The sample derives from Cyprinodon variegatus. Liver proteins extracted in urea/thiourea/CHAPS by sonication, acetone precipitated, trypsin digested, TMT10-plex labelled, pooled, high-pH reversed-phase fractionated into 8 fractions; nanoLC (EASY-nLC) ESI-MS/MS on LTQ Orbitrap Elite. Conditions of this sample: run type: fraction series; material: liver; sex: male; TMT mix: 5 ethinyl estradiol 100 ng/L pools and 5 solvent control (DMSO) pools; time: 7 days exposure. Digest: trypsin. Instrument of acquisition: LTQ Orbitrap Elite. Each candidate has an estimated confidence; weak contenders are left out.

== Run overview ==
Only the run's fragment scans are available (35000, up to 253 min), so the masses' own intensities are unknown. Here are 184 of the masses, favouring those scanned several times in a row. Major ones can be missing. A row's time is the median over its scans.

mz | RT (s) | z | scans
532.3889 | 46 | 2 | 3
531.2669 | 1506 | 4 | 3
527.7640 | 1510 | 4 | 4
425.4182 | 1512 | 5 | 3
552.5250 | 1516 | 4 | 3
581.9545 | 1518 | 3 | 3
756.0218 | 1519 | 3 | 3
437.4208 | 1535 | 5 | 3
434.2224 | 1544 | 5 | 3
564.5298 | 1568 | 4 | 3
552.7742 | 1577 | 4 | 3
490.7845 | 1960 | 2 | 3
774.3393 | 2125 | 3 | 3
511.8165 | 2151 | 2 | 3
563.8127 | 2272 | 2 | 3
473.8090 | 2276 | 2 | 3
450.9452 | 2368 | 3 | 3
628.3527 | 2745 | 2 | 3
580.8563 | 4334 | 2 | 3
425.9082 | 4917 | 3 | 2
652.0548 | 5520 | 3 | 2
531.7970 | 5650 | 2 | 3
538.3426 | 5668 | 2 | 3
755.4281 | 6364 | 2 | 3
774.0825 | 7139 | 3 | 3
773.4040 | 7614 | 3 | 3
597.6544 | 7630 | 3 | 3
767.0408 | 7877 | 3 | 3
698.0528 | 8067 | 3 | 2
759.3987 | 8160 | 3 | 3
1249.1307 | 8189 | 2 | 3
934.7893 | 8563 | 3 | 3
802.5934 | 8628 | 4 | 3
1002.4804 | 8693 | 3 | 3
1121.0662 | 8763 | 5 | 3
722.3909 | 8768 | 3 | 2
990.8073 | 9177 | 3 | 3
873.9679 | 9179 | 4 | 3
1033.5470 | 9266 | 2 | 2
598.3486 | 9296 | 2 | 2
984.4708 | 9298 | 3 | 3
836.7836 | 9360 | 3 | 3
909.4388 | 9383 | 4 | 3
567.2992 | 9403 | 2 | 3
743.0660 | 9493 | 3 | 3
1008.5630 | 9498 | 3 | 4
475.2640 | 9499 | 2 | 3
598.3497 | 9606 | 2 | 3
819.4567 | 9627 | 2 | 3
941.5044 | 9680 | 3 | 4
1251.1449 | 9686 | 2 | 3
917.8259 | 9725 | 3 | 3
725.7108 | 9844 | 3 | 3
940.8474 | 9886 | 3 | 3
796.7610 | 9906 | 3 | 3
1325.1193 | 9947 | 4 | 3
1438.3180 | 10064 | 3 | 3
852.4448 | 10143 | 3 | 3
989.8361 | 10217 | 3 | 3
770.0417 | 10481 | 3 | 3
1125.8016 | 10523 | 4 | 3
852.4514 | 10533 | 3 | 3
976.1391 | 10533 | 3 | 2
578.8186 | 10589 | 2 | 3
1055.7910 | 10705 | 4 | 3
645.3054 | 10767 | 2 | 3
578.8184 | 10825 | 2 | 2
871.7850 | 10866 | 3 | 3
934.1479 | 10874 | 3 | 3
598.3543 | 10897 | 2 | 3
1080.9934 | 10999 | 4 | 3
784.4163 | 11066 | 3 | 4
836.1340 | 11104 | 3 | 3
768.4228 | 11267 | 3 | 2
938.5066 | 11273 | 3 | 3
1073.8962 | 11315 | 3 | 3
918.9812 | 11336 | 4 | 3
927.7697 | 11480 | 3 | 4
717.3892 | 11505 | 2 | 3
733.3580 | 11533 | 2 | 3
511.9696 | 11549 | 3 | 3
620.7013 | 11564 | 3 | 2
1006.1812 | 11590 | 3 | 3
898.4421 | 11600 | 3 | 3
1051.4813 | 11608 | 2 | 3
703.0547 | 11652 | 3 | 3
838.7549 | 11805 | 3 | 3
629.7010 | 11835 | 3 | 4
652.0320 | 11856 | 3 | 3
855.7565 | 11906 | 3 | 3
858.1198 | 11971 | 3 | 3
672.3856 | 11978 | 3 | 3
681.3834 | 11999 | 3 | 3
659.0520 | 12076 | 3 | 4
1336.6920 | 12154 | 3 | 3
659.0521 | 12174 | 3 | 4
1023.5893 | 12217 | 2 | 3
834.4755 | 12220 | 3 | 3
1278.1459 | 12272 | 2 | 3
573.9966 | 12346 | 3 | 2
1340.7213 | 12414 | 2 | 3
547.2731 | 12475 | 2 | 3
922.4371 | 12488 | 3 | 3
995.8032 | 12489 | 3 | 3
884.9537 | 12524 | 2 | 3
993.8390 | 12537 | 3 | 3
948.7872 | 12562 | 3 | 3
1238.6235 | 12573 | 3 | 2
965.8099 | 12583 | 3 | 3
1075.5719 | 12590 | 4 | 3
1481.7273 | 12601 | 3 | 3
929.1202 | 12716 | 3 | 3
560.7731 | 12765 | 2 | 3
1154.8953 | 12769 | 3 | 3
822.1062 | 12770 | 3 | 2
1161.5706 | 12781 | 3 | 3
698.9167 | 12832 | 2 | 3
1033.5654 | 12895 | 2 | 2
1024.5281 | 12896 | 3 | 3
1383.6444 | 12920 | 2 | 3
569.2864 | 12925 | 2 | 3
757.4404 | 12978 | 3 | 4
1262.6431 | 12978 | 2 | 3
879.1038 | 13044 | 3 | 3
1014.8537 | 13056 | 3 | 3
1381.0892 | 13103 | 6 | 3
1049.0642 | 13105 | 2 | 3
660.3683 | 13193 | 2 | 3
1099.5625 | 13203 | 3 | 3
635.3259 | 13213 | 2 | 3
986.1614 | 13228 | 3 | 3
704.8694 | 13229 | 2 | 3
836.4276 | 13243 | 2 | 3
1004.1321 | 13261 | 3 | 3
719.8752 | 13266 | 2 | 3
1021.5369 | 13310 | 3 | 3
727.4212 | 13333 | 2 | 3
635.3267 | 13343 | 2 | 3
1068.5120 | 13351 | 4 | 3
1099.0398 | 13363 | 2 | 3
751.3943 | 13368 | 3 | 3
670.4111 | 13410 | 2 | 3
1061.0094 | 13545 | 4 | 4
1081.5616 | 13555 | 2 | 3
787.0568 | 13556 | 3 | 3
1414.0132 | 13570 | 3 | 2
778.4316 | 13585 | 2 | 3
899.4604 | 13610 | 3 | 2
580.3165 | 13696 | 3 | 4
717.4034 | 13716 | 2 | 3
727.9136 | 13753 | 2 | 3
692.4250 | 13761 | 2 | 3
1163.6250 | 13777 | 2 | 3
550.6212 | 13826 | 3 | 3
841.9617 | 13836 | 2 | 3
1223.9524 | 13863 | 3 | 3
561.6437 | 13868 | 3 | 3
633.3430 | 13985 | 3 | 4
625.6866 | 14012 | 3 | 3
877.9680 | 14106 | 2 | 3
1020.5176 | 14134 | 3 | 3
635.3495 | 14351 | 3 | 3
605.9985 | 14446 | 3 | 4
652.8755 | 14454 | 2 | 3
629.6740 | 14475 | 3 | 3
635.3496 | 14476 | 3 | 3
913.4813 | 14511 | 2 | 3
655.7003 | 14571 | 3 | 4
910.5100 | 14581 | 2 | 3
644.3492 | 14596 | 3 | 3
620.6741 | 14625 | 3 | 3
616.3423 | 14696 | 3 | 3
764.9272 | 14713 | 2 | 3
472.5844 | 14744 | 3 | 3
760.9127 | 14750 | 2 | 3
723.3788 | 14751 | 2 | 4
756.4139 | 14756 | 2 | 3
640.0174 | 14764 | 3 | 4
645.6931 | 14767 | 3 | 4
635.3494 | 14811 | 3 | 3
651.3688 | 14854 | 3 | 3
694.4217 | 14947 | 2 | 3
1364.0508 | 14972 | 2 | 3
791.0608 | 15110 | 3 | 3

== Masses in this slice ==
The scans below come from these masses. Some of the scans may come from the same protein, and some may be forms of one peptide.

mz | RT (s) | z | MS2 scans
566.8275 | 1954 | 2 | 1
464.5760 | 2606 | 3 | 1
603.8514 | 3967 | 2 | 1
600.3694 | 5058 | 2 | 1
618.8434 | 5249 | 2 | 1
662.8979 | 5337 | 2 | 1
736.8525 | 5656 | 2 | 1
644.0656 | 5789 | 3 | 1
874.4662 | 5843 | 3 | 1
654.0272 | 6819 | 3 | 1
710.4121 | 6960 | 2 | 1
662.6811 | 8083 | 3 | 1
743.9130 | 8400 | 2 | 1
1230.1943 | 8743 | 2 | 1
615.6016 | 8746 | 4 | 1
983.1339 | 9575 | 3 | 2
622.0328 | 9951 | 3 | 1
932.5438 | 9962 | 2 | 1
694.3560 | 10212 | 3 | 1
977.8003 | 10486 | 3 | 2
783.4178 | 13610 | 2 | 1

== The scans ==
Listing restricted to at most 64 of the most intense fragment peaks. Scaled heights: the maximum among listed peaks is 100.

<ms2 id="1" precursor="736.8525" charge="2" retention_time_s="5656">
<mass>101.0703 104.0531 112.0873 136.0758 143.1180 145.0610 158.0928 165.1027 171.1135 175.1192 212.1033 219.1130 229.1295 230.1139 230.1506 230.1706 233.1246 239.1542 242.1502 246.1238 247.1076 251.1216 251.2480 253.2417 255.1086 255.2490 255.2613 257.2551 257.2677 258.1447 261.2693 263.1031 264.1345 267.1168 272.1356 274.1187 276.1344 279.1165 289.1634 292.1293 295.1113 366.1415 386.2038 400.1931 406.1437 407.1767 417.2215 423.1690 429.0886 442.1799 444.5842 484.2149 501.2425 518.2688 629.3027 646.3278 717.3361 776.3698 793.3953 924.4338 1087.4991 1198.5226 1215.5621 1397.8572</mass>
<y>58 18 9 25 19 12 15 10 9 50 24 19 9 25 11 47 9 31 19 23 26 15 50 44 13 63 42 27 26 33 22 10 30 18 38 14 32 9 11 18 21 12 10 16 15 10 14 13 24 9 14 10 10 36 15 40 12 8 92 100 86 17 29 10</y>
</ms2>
Proposed sequence: SGIQYMFQTQNR [almost certain]
Protein: Alanine--glyoxylate aminotransferase (A0A3Q2GMP5)
Matched peaks: 175.12: y1, 289.16: y2, 417.22: y3, 518.27: y4, 646.33: y5, 793.40: y6, 924.43: y7, 1087.50: y8, 1215.56: y9, 145.06: b2, 258.14: b3, 386.20: b4, 158.09: y1-NH3, 272.14: y2-NH3, 400.19: y3-NH3, 501.24: y4-NH3, 629.30: y5-NH3, 776.37: y6-NH3, 1198.52: y9-NH3, 230.15: a3, 143.12: internal GI-CO, 171.11: internal GI, 212.10: internal QT-H2O, 230.11: internal QT, 242.15: internal IQ, 251.12: internal MF-CO, 264.13: internal QY-CO, 267.12: internal YM-CO, 276.13: internal FQ, 279.12: internal MF, 292.13: internal QY, 295.11: internal YM, 407.18: internal MFQ, 423.17: internal QYM, 442.18: internal YMF, 101.07: immonium Q, 104.05: immonium M, 112.09: immonium R-NH3, 136.08: immonium Y

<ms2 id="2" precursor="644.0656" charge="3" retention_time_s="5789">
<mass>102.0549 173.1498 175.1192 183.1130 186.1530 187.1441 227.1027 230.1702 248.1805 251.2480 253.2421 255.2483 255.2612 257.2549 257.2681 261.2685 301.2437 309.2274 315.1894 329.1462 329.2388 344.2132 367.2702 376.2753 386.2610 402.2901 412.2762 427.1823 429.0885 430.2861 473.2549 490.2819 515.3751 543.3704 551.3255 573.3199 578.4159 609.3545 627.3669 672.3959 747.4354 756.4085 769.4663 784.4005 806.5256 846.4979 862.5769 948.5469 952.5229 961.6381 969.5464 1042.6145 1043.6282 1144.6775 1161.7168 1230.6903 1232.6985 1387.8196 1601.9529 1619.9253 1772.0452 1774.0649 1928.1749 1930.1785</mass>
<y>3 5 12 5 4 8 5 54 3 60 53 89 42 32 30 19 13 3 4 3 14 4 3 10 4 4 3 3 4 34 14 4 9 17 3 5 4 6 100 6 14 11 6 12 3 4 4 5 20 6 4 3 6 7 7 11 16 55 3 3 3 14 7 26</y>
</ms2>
Proposed sequence: [TMT6plex]-VTIPEAEVEK[TMT6plex]K[TMT6plex] [almost certain]
Protein: Bifunctional glutamate/proline--tRNA ligase (A0A3Q2GC26)
Matched peaks: 376.28: y1, 367.27: y2²⁺, 862.58: y3, 961.64: y4, 1161.72: y6, 1387.82: y8, 1601.95: y10, 329.24: b1, 430.29: b2, 543.37: b3, 769.47: b5, 969.55: b7, 412.28: b2-H2O, 301.24: a1, 402.29: a2, 515.38: a3, 1930.18: p, 427.18: internal PEAE, 102.05: immonium E, 230.17: intact tag

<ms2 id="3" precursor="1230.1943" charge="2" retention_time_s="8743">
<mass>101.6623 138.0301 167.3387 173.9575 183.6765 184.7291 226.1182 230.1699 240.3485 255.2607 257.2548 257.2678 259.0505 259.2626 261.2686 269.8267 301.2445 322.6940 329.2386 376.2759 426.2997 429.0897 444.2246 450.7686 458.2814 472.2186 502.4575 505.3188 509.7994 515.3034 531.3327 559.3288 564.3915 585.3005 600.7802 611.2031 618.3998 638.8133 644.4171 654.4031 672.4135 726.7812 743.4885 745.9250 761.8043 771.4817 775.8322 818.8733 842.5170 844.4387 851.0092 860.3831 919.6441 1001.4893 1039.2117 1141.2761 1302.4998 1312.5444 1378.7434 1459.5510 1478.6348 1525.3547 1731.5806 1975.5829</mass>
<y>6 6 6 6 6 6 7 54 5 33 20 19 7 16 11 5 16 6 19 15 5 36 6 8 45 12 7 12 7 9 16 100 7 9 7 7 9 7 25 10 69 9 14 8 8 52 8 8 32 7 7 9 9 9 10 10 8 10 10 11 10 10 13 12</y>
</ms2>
Proposed sequence: [TMT6plex]-VETIVAPPGGYLTNAEIEK[TMT6plex] [almost certain]
Protein: Alanine--glyoxylate aminotransferase (A0A3Q2GMP5)
Matched peaks: 376.28: y1, 505.32: y2, 618.40: y3, 329.24: b1, 458.28: b2, 559.33: b3, 672.41: b4, 771.48: b5, 842.52: b6, 654.40: b4-H2O, 301.24: a1, 531.33: a3, 644.42: a4, 743.49: a5, 472.22: internal PPGGY, 585.30: internal PPGGYL, 230.17: intact tag

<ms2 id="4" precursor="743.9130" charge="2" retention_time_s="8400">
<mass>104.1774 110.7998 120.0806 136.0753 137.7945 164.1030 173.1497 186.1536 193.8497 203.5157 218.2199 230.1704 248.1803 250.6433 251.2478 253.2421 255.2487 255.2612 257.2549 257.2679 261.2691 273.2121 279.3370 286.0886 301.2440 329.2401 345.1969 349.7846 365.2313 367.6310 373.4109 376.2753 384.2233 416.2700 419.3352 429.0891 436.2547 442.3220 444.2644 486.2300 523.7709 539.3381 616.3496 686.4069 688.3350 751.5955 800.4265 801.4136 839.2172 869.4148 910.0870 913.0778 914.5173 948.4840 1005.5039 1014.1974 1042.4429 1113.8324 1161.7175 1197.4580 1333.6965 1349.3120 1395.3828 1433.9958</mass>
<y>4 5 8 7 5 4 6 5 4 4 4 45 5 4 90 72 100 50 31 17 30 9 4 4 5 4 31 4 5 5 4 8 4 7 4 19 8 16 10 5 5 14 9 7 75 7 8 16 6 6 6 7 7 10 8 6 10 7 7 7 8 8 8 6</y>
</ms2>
Proposed sequence: [TMT6plex]-DVEDLFYK[TMT6plex] [almost certain]
Protein: Splicing factor, arginine/serine-rich 1 (SRSF1, A0A3Q2FIT6)
Matched peaks: 376.28: y1, 539.34: y2, 686.41: y3, 914.52: y5, 345.20: b1, 444.26: b2, 688.34: b4, 801.41: b5, 948.48: b6, 416.27: a2, 120.08: immonium F, 136.08: immonium Y, 230.17: intact tag

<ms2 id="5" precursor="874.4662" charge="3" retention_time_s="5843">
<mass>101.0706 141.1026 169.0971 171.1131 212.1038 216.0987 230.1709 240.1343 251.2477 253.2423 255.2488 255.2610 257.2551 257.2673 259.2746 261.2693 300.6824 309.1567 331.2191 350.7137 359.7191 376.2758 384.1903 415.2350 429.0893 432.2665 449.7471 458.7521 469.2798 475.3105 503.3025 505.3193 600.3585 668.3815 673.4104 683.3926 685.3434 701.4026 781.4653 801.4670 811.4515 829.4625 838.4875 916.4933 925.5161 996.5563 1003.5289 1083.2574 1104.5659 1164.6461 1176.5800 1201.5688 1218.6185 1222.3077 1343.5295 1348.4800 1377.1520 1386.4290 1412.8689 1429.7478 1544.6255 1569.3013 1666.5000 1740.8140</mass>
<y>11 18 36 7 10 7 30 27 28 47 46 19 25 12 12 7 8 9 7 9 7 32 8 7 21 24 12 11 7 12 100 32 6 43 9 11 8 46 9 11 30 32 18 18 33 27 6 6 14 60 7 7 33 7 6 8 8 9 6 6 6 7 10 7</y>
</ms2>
Proposed sequence: [TMT6plex]-TTAPTQSSTNPAAPAASGLYEK[TMT6plex] [almost certain]
Protein: Bifunctional glutamate/proline--tRNA ligase (A0A3Q2GC26)
Matched peaks: 376.28: y1, 505.32: y2, 668.38: y3, 781.47: y4, 838.49: y5, 925.52: y6, 996.56: y7, 1164.65: y9, 331.22: b1, 432.27: b2, 503.30: b3, 600.36: b4, 701.40: b5, 829.46: b6, 916.49: b7, 1003.53: b8, 1104.57: b9, 1218.62: b10, 683.39: b5-H2O, 811.45: b6-H2O, 475.31: a3, 673.41: a5, 801.47: a6, 141.10: internal AP-CO, 169.10: internal AP, 171.11: internal GL, 212.10: internal NP, 216.10: internal QS, 240.13: internal PAA, 384.19: internal TNPA, 101.07: immonium Q, 230.17: intact tag

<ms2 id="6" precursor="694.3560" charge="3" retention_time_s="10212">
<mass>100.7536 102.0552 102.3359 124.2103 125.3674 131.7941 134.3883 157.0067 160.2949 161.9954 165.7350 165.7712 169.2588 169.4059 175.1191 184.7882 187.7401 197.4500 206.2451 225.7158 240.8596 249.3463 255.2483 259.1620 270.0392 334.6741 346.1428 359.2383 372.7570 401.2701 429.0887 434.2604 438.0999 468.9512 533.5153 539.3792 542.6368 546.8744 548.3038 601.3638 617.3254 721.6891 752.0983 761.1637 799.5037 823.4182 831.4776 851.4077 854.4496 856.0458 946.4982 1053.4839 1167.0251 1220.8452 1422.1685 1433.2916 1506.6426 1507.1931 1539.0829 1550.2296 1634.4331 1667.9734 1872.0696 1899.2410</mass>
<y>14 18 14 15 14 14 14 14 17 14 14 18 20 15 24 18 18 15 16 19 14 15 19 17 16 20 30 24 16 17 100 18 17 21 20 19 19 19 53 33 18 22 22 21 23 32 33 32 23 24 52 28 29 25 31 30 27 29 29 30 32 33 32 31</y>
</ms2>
Proposed sequence: [TMT6plex]-GFNSSEANVDMVLEALR [almost certain]
Protein: Alanine--glyoxylate aminotransferase (A0A3Q2GMP5)
Matched peaks: 175.12: y1, 359.24: y3, 601.36: y5, 831.48: y7, 946.50: y8, 434.26: b2, 548.30: b3, 851.41: b6, 617.33: b4-H2O, 823.42: a6, 102.06: immonium E

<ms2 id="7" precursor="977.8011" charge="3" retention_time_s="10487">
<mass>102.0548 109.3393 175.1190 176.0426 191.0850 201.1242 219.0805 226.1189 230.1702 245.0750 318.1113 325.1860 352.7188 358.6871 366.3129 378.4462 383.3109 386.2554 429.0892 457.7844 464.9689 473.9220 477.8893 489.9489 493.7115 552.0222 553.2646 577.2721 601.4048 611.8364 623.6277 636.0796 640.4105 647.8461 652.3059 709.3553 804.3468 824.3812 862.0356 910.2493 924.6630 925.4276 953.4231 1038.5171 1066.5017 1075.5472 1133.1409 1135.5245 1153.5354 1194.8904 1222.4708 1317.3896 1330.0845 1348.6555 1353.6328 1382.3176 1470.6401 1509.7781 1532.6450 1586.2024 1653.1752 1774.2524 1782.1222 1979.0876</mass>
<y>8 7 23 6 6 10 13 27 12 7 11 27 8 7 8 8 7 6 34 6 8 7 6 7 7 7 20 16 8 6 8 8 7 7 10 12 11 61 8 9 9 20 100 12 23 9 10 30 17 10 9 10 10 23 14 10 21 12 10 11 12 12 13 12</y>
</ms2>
Proposed sequence: [TMT6plex]-YC[Carbamidomethyl]VGDEISMADIC[Carbamidomethyl]LVPQVYNAER [almost certain]
Protein: Maleylacetoacetate isomerase (A0A3Q2EJS9)
Matched peaks: 175.12: y1, 652.31: y5, 1075.55: y9, 1348.66: y11, 553.26: b2, 709.36: b4, 824.38: b5, 953.42: b6, 1066.50: b7, 1153.54: b8, 1470.64: b11, 1135.52: b8-H2O, 925.43: a6, 1038.52: a7, 318.11: internal MAD, 325.19: internal VPQ, 102.05: immonium E, 230.17: intact tag

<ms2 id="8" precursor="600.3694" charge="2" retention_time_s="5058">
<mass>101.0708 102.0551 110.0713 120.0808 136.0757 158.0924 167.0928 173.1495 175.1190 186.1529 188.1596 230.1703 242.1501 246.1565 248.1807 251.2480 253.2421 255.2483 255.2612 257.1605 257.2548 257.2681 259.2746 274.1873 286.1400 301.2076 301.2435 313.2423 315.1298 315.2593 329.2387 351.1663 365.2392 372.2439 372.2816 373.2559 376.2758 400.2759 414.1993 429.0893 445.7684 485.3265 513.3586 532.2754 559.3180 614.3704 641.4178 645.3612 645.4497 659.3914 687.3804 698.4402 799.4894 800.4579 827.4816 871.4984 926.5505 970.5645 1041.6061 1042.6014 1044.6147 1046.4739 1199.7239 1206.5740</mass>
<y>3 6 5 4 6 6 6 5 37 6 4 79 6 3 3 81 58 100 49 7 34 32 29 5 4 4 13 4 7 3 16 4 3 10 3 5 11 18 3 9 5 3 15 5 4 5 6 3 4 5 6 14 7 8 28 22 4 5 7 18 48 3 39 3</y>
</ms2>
Proposed sequence: [TMT6plex]-VALQGEVVR [almost certain]
Protein: Bifunctional glutamate/proline--tRNA ligase (A0A3Q2GC26)
Matched peaks: 175.12: y1, 274.19: y2, 373.26: y3, 559.32: y5, 687.38: y6, 800.46: y7, 871.50: y8, 329.24: b1, 400.28: b2, 513.36: b3, 641.42: b4, 698.44: b5, 827.48: b6, 926.55: b7, 158.09: y1-NH3, 257.16: y2-NH3, 301.24: a1, 372.28: a2, 799.49: a6, 1199.72: p, 286.14: internal GEV, 315.13: internal QGE, 414.20: internal QGEV, 101.07: immonium Q, 102.06: immonium E, 230.17: intact tag

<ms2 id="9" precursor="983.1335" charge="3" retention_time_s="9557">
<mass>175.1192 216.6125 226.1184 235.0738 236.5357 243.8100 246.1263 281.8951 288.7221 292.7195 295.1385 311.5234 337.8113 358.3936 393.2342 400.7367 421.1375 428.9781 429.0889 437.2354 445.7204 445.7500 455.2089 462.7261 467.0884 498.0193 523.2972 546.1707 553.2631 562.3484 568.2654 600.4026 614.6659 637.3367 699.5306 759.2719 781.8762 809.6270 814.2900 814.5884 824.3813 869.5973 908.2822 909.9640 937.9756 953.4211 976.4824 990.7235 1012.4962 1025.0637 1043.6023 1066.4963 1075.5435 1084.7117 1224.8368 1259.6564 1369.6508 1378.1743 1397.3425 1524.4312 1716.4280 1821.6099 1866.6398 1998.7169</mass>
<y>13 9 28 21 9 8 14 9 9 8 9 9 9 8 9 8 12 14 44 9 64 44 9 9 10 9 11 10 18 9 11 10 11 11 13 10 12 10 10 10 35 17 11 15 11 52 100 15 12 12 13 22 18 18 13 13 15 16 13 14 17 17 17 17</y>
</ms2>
Against scan 7, the neutral mass is about 16.00 Da heavier. Recurring here: that scan's b2, b5, b6, b7, y1 and y9.
Proposed sequence: [TMT6plex]-YC[Carbamidomethyl]VGDEISM[Oxidation]ADIC[Carbamidomethyl]LVPQVYNAER [highly likely]
Protein: Maleylacetoacetate isomerase (A0A3Q2EJS9)
Matched peaks: 175.12: y1, 976.48: y8, 1075.54: y9, 393.23: b1, 553.26: b2, 824.38: b5, 953.42: b6, 1066.50: b7, 421.14: internal SM[Oxidation]AD

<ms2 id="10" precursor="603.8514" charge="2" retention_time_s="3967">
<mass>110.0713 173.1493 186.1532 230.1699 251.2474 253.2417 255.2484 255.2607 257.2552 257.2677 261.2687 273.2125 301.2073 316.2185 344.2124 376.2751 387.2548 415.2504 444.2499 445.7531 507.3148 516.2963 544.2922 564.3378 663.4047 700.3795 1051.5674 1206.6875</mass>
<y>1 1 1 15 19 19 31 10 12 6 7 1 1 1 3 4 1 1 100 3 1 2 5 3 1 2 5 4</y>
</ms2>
Proposed sequence: [TMT6plex]-NAEVGMK[TMT6plex] [highly likely]
Protein: Bifunctional glutamate/proline--tRNA ligase (A0A3Q2GC26)
Matched peaks: 376.28: y1, 507.31: y2, 564.34: y3, 663.40: y4, 344.21: b1, 415.25: b2, 544.29: b3, 700.38: b5, 316.22: a1, 387.25: a2, 516.30: a3, 1206.69: p, 230.17: intact tag

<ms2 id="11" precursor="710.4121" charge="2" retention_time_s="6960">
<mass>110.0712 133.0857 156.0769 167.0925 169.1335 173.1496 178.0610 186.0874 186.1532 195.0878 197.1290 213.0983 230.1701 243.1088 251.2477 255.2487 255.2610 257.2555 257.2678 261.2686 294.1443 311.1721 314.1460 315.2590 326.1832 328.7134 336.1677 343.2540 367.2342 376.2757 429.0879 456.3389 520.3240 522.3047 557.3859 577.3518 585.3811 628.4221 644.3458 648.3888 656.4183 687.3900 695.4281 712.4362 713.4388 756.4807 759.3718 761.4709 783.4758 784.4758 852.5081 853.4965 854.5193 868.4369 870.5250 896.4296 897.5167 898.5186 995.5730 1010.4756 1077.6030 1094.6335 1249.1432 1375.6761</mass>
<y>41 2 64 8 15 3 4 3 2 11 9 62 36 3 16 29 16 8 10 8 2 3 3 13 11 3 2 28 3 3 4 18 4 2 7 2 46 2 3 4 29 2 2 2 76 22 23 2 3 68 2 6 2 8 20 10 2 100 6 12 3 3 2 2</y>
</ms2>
Proposed sequence: [TMT6plex]-ILEAGANPVIGH [almost certain]
Protein: Alanine--glyoxylate aminotransferase (A0A3Q2GMP5)
Matched peaks: 156.08: y1, 213.10: y2, 326.18: y3, 522.30: y5, 343.25: b1, 456.34: b2, 585.38: b3, 656.42: b4, 713.44: b5, 784.48: b6, 898.52: b7, 995.57: b8, 1094.63: b9, 195.09: y2-H2O, 695.43: b5-H2O, 315.26: a1, 557.39: a3, 628.42: a4, 756.48: a6, 870.53: a7, 169.13: internal PV-CO, 186.09: internal AN, 197.13: internal PV, 243.11: internal GAN, 311.17: internal NPV, 314.15: internal AGAN, 367.23: internal PVIG, 110.07: immonium H, 230.17: intact tag

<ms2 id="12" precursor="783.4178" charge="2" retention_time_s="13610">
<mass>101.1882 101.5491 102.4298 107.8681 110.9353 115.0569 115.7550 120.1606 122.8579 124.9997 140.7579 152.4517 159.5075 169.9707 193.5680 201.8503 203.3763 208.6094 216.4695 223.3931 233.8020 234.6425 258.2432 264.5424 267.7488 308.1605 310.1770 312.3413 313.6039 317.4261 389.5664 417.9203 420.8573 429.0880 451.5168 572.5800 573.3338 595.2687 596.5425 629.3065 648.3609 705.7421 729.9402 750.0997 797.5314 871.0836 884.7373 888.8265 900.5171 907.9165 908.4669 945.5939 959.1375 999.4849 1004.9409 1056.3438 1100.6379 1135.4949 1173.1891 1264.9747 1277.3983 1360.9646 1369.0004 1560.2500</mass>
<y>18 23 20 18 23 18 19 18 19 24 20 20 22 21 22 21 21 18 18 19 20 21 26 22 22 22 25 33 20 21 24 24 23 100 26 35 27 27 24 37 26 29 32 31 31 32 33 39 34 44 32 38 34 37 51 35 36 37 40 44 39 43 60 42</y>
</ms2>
Proposed sequence: none found

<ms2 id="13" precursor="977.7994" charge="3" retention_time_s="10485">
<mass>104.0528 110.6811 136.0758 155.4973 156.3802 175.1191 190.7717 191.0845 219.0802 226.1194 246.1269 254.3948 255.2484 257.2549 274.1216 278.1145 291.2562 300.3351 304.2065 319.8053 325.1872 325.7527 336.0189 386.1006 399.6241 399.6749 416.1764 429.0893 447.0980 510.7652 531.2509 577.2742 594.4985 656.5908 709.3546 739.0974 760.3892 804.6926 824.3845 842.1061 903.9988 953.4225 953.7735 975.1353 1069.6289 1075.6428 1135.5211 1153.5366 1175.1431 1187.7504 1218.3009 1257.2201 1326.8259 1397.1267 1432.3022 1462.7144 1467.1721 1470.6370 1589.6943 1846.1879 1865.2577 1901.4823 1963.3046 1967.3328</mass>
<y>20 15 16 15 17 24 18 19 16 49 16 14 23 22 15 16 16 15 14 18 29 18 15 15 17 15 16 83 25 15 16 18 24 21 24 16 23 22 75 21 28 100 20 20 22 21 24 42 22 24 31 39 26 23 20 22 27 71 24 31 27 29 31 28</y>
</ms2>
Same precursor as scan 7 and at about the same time. Shared peaks include scan 7's b4, b5, b6, b8, b11 and y1.
Proposed sequence: [TMT6plex]-YC[Carbamidomethyl]VGDEISMADIC[Carbamidomethyl]LVPQVYNAER [highly likely]
Protein: Maleylacetoacetate isomerase (A0A3Q2EJS9)
Matched peaks: 175.12: y1, 709.35: b4, 824.38: b5, 953.42: b6, 1153.54: b8, 1470.64: b11, 1135.52: b8-H2O, 325.19: internal VPQ, 104.05: immonium M, 136.08: immonium Y

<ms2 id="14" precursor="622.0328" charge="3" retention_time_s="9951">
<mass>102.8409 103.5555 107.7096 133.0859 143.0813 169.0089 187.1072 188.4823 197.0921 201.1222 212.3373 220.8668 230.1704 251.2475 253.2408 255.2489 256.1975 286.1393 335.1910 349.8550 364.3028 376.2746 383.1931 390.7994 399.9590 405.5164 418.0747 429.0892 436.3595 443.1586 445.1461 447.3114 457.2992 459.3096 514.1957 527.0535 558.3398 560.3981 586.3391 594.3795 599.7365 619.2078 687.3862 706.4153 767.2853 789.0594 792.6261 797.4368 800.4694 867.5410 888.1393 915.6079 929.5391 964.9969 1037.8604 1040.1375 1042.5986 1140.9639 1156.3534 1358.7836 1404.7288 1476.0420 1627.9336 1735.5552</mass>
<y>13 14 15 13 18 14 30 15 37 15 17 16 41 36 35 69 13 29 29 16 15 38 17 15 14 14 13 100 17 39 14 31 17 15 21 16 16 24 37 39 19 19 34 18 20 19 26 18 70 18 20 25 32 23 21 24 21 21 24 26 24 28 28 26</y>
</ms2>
Proposed sequence: [TMT6plex]-LNETLLEVEAFK[TMT6plex] [almost certain]
Protein: Maleylacetoacetate isomerase (A0A3Q2EJS9)
Matched peaks: 376.27: y1, 594.38: y3, 457.30: b2, 586.34: b3, 687.39: b4, 800.47: b5, 1042.60: b7, 558.34: a3, 230.17: intact tag

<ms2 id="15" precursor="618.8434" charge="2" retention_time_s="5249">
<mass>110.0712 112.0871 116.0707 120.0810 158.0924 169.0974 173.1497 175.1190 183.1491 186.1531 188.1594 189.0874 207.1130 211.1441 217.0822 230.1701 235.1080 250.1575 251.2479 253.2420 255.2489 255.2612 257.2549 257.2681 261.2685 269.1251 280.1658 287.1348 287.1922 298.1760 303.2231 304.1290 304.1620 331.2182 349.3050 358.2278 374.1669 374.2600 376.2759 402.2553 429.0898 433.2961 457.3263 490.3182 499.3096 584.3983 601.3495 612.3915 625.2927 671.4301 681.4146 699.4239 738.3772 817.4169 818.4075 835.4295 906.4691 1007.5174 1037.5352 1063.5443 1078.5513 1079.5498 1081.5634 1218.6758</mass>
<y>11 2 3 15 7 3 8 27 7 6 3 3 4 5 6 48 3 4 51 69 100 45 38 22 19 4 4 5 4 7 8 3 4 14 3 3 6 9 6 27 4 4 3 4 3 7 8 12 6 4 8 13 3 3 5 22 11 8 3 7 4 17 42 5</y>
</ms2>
Proposed sequence: [TMT6plex]-TAPISFSER [almost certain]
Protein: Alanine--glyoxylate aminotransferase (A0A3Q2GMP5)
Matched peaks: 175.12: y1, 304.16: y2, 625.29: y5, 738.38: y6, 835.43: y7, 906.47: y8, 331.22: b1, 402.26: b2, 499.31: b3, 612.39: b4, 699.42: b5, 158.09: y1-NH3, 287.13: y2-NH3, 374.17: y3-NH3, 817.42: y7-H2O, 818.41: y7-NH3, 681.41: b5-H2O, 303.22: a1, 374.26: a2, 584.40: a4, 671.43: a5, 280.17: internal PIS-H2O, 298.18: internal PIS, 112.09: immonium R-NH3, 120.08: immonium F, 230.17: intact tag

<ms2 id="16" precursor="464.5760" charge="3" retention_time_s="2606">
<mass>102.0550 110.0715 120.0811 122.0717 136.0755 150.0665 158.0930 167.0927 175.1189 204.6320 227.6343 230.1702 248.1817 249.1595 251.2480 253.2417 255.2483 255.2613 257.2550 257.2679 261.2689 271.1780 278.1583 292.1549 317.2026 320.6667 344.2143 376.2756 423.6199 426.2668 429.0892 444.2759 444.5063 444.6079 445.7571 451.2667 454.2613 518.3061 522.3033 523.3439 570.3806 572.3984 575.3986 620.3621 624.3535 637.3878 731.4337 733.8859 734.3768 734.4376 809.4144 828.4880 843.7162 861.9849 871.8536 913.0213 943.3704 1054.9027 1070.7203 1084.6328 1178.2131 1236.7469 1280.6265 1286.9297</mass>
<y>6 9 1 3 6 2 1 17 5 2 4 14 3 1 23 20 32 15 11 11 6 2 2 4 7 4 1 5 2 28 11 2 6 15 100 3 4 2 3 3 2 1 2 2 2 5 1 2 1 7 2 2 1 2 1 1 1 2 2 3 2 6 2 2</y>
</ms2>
Proposed sequence: [TMT6plex]-SHEGETAYIR [almost certain]
Protein: Splicing factor, arginine/serine-rich 1 (SRSF1, A0A3Q2FIT6)
Matched peaks: 175.12: y1, 451.27: y3, 522.30: y4, 809.41: y7, 317.20: b1, 454.26: b2, 227.63: b2²⁺, 292.15: b3²⁺, 320.67: b4²⁺, 158.09: y1-NH3, 271.18: y2-NH3, 734.38: y6-H2O, 426.27: a2, 102.06: immonium E, 110.07: immonium H, 136.08: immonium Y, 230.17: intact tag

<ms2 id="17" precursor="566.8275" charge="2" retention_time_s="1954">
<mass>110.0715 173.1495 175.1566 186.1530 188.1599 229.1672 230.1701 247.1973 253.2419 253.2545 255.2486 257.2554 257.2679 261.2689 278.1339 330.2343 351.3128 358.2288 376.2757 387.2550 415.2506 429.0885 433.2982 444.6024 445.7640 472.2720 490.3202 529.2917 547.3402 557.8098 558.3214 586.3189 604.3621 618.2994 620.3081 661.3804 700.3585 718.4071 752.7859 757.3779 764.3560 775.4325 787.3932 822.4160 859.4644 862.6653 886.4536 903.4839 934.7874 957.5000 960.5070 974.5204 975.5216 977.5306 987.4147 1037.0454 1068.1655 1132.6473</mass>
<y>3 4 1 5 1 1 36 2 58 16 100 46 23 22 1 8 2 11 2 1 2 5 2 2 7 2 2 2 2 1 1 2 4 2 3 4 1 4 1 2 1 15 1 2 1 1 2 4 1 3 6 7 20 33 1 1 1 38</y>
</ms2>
Proposed sequence: [TMT6plex]-QGGGGGGGK[TMT6plex] [highly likely]
Protein: Bifunctional glutamate/proline--tRNA ligase (A0A3Q2GC26)
Matched peaks: 376.28: y1, 433.30: y2, 490.32: y3, 547.34: y4, 604.36: y5, 661.38: y6, 718.41: y7, 775.43: y8, 358.23: b1, 415.25: b2, 472.27: b3, 529.29: b4, 586.32: b5, 700.36: b7, 757.38: b8, 330.23: a1, 387.26: a2, 558.32: p-NH3²⁺, 1132.65: p, 230.17: intact tag

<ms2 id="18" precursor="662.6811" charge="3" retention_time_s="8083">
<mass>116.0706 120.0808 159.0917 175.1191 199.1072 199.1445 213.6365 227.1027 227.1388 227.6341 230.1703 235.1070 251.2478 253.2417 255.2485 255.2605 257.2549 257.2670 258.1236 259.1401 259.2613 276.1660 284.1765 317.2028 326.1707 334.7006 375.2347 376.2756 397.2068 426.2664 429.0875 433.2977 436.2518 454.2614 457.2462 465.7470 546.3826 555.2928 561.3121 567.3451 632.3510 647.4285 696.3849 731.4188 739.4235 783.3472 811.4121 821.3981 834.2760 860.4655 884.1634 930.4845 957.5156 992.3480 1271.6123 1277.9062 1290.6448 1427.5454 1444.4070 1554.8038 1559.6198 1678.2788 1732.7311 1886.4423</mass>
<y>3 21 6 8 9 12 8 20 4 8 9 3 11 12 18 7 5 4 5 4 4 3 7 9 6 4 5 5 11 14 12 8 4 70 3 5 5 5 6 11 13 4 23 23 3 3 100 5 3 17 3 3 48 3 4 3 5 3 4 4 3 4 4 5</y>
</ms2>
Proposed sequence: [TMT6plex]-SHIEDFAPEVAWVTR [almost certain]
Protein: Bifunctional glutamate/proline--tRNA ligase (A0A3Q2GC26)
Matched peaks: 175.12: y1, 276.17: y2, 375.23: y3, 561.31: y4, 632.35: y5, 731.42: y6, 860.47: y7, 957.52: y8, 1290.64: y11, 317.20: b1, 454.26: b2, 227.63: b2²⁺, 567.35: b3, 284.18: b3²⁺, 696.38: b4, 811.41: b5, 259.14: y2-NH3, 436.25: b2-H2O, 397.21: b5-H2O²⁺, 426.27: a2, 199.11: internal PE-CO, 227.10: internal PE, 258.12: internal AW, 326.17: internal PEV, 120.08: immonium F, 159.09: immonium W, 230.17: intact tag

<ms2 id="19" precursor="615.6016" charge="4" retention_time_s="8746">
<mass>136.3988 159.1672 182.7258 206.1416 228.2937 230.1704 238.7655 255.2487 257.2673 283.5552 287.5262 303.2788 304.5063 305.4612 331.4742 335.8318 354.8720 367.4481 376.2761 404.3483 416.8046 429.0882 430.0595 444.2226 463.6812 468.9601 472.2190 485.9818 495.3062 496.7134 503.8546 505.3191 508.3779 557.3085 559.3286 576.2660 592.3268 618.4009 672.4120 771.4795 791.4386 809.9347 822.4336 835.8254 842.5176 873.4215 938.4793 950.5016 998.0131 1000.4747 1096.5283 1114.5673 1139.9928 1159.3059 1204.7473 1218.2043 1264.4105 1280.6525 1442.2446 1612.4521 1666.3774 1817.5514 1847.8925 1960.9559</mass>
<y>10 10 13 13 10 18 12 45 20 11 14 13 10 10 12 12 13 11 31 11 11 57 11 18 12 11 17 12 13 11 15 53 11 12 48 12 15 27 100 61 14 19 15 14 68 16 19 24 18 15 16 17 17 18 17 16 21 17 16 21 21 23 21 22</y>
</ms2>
The same neutral mass as scan 3, in a different charge state and at about the same time. Recurring here: scan 3's b3, b4, b5, b6, y1, y2 and y3.
Proposed sequence: [TMT6plex]-VETIVAPPGGYLTNAEIEK[TMT6plex] [highly likely]
Protein: Alanine--glyoxylate aminotransferase (A0A3Q2GMP5)
Matched peaks: 376.28: y1, 505.32: y2, 618.40: y3, 559.33: b3, 672.41: b4, 771.48: b5, 842.52: b6, 472.22: internal PPGGY, 230.17: intact tag

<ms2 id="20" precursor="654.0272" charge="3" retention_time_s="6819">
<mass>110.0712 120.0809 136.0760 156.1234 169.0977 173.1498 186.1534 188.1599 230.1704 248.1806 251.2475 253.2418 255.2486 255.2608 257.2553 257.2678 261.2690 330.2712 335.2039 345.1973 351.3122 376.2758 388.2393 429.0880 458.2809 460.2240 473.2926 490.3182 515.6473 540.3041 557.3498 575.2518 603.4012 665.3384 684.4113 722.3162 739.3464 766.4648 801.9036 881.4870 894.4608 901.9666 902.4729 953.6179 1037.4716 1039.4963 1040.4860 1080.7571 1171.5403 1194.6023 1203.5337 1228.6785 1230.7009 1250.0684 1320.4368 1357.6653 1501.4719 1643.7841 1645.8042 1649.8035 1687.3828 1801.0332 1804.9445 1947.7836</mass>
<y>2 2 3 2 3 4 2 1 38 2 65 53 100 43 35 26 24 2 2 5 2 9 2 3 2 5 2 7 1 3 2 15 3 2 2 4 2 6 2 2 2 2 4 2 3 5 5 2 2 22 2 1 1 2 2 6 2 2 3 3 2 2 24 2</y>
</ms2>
Proposed sequence: [TMT6plex]-DDDFK[TMT6plex]DYINK[TMT6plex] [almost certain]
Protein: Bifunctional glutamate/proline--tRNA ligase (A0A3Q2GC26)
Matched peaks: 376.28: y1, 490.32: y2, 603.40: y3, 766.46: y4, 881.49: y5, 345.20: b1, 460.22: b2, 575.25: b3, 722.32: b4, 1194.60: b6, 1357.67: b7, 473.29: y2-NH3, 684.41: y7-H2O²⁺, 120.08: immonium F, 136.08: immonium Y, 230.17: intact tag

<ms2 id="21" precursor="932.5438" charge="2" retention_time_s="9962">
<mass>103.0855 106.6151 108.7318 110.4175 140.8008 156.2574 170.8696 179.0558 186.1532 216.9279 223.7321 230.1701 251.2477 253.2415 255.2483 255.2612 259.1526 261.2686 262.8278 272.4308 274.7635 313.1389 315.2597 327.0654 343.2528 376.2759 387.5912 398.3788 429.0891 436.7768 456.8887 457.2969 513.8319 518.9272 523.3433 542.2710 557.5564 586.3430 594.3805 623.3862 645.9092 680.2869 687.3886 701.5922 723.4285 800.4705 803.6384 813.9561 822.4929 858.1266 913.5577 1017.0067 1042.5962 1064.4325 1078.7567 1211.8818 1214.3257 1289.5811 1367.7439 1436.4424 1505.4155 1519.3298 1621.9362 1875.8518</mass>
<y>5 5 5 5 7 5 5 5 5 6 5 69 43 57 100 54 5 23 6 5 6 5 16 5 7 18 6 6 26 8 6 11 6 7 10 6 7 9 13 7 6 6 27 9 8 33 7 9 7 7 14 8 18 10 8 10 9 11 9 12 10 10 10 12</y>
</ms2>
The same neutral mass as scan 14, in a different charge state and at about the same time. Shared peaks include scan 14's b2, b3, b4, b5, b7, y1 and y3.
Proposed sequence: [TMT6plex]-LNETLLEVEAFK[TMT6plex] [almost certain]
Protein: Maleylacetoacetate isomerase (A0A3Q2EJS9)
Matched peaks: 376.28: y1, 523.34: y2, 594.38: y3, 723.43: y4, 822.49: y5, 343.25: b1, 457.30: b2, 586.34: b3, 687.39: b4, 800.47: b5, 913.56: b6, 1042.60: b7, 315.26: a1, 230.17: intact tag

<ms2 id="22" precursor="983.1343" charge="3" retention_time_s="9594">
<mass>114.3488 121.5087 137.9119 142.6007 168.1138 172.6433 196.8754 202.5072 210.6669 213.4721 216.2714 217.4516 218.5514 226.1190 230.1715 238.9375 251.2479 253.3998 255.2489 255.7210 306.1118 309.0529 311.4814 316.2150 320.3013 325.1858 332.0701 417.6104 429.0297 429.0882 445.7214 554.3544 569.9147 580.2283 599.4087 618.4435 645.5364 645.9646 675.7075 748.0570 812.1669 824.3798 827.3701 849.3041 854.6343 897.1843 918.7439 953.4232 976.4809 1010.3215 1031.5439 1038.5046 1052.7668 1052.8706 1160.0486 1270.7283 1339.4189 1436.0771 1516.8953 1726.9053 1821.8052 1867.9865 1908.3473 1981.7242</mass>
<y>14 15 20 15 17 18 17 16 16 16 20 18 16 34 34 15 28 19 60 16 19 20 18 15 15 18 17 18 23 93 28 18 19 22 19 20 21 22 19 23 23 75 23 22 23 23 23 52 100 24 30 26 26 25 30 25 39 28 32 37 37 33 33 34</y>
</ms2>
Same precursor as scan 9. Recurring here: scan 9's b5, b6 and y8.
Proposed sequence: [TMT6plex]-YC[Carbamidomethyl]VGDEISM[Oxidation]ADIC[Carbamidomethyl]LVPQVYNAER [about even]
Protein: Maleylacetoacetate isomerase (A0A3Q2EJS9), if the peptide is right
Matched peaks: 976.48: y8, 824.38: b5, 953.42: b6, 230.17: intact tag

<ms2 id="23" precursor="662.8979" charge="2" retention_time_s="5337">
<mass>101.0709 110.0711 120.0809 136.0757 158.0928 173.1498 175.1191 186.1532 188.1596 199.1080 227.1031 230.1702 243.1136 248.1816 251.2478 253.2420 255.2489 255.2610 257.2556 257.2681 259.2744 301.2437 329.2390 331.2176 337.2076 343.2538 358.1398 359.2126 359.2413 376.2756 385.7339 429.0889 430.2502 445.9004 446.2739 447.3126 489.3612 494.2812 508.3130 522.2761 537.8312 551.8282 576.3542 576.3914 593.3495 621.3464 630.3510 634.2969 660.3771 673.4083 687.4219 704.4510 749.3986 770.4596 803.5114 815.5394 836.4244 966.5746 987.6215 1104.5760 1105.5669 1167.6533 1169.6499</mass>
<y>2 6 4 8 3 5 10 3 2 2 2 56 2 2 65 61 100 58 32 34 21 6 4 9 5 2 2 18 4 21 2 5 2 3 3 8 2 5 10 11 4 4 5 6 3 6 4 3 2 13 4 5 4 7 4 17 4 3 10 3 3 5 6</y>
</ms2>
Proposed sequence: [TMT6plex]-EYVQSLK[TMT6plex] [almost certain]
Protein: Large ribosomal subunit protein uL22m (A0A3Q2DGT8)
Matched peaks: 376.28: y1, 489.36: y2, 576.39: y3, 704.45: y4, 803.51: y5, 966.57: y6, 359.21: b1, 522.28: b2, 621.35: b3, 749.40: b4, 836.42: b5, 687.42: y4-NH3, 331.22: a1, 494.28: a2, 593.35: a3, 101.07: immonium Q, 136.08: immonium Y, 230.17: intact tag

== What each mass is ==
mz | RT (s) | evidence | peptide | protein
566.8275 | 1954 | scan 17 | [TMT6plex]-QGGGGGGGK[TMT6plex] | Bifunctional glutamate/proline--tRNA ligase (A0A3Q2GC26)
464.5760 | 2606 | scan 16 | [TMT6plex]-SHEGETAYIR | SRSF1
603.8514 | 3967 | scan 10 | [TMT6plex]-NAEVGMK[TMT6plex] | Bifunctional glutamate/proline--tRNA ligase (A0A3Q2GC26)
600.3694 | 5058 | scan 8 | [TMT6plex]-VALQGEVVR | Bifunctional glutamate/proline--tRNA ligase (A0A3Q2GC26)
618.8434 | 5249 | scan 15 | [TMT6plex]-TAPISFSER | Alanine--glyoxylate aminotransferase (A0A3Q2GMP5)
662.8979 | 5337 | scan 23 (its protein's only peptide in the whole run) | [TMT6plex]-EYVQSLK[TMT6plex] | Large ribosomal subunit protein uL22m (A0A3Q2DGT8) (rests on one peptide)
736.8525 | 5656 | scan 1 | SGIQYMFQTQNR | Alanine--glyoxylate aminotransferase (A0A3Q2GMP5)
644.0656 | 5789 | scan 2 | [TMT6plex]-VTIPEAEVEK[TMT6plex]K[TMT6plex] | Bifunctional glutamate/proline--tRNA ligase (A0A3Q2GC26)
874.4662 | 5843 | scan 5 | [TMT6plex]-TTAPTQSSTNPAAPAASGLYEK[TMT6plex] | Bifunctional glutamate/proline--tRNA ligase (A0A3Q2GC26)
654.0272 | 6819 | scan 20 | [TMT6plex]-DDDFK[TMT6plex]DYINK[TMT6plex] | Bifunctional glutamate/proline--tRNA ligase (A0A3Q2GC26)
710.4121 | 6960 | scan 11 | [TMT6plex]-ILEAGANPVIGH | Alanine--glyoxylate aminotransferase (A0A3Q2GMP5)
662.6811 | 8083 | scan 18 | [TMT6plex]-SHIEDFAPEVAWVTR | Bifunctional glutamate/proline--tRNA ligase (A0A3Q2GC26)
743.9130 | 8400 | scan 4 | [TMT6plex]-DVEDLFYK[TMT6plex] | SRSF1
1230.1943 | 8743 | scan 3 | [TMT6plex]-VETIVAPPGGYLTNAEIEK[TMT6plex] | Alanine--glyoxylate aminotransferase (A0A3Q2GMP5)
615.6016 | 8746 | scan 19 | [TMT6plex]-VETIVAPPGGYLTNAEIEK[TMT6plex] | Alanine--glyoxylate aminotransferase (A0A3Q2GMP5)
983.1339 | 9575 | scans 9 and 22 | [TMT6plex]-YC[Carbamidomethyl]VGDEISM[Oxidation]ADIC[Carbamidomethyl]LVPQVYNAER | Maleylacetoacetate isomerase (A0A3Q2EJS9)
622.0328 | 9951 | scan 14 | [TMT6plex]-LNETLLEVEAFK[TMT6plex] | Maleylacetoacetate isomerase (A0A3Q2EJS9)
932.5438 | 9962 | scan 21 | [TMT6plex]-LNETLLEVEAFK[TMT6plex] | Maleylacetoacetate isomerase (A0A3Q2EJS9)
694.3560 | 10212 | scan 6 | [TMT6plex]-GFNSSEANVDMVLEALR | Alanine--glyoxylate aminotransferase (A0A3Q2GMP5)
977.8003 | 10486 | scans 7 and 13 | [TMT6plex]-YC[Carbamidomethyl]VGDEISMADIC[Carbamidomethyl]LVPQVYNAER | Maleylacetoacetate isomerase (A0A3Q2EJS9)
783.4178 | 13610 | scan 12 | unknown | -

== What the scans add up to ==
- Scans 1, 3, 6, 11, 15 and 19: 5 peptides of Alanine--glyoxylate aminotransferase (A0A3Q2GMP5). These scans cover residues 35-46, 60-71, 121-139, 215-223 and 364-380 of its 391 residues.
- Scans 2, 5, 8, 10, 17, 18 and 20: 7 peptides of Bifunctional glutamate/proline--tRNA ligase (A0A3Q2GC26). These scans cover residues 515-521, 617-626, 804-812, 856-877, 1020-1028, 1146-1160 and 1444-1454 of its 1566 residues.
- Scans 4 and 16: 2 peptides of Splicing factor, arginine/serine-rich 1 (SRSF1, A0A3Q2FIT6). These scans cover residues 30-37 and 183-192 of its 247 residues.
- Scans 7, 9, 13, 14 and 21: 2 peptides of Maleylacetoacetate isomerase (A0A3Q2EJS9). These scans cover residues 153-175 and 189-200 of its 216 residues. Scan 22 may belong here too.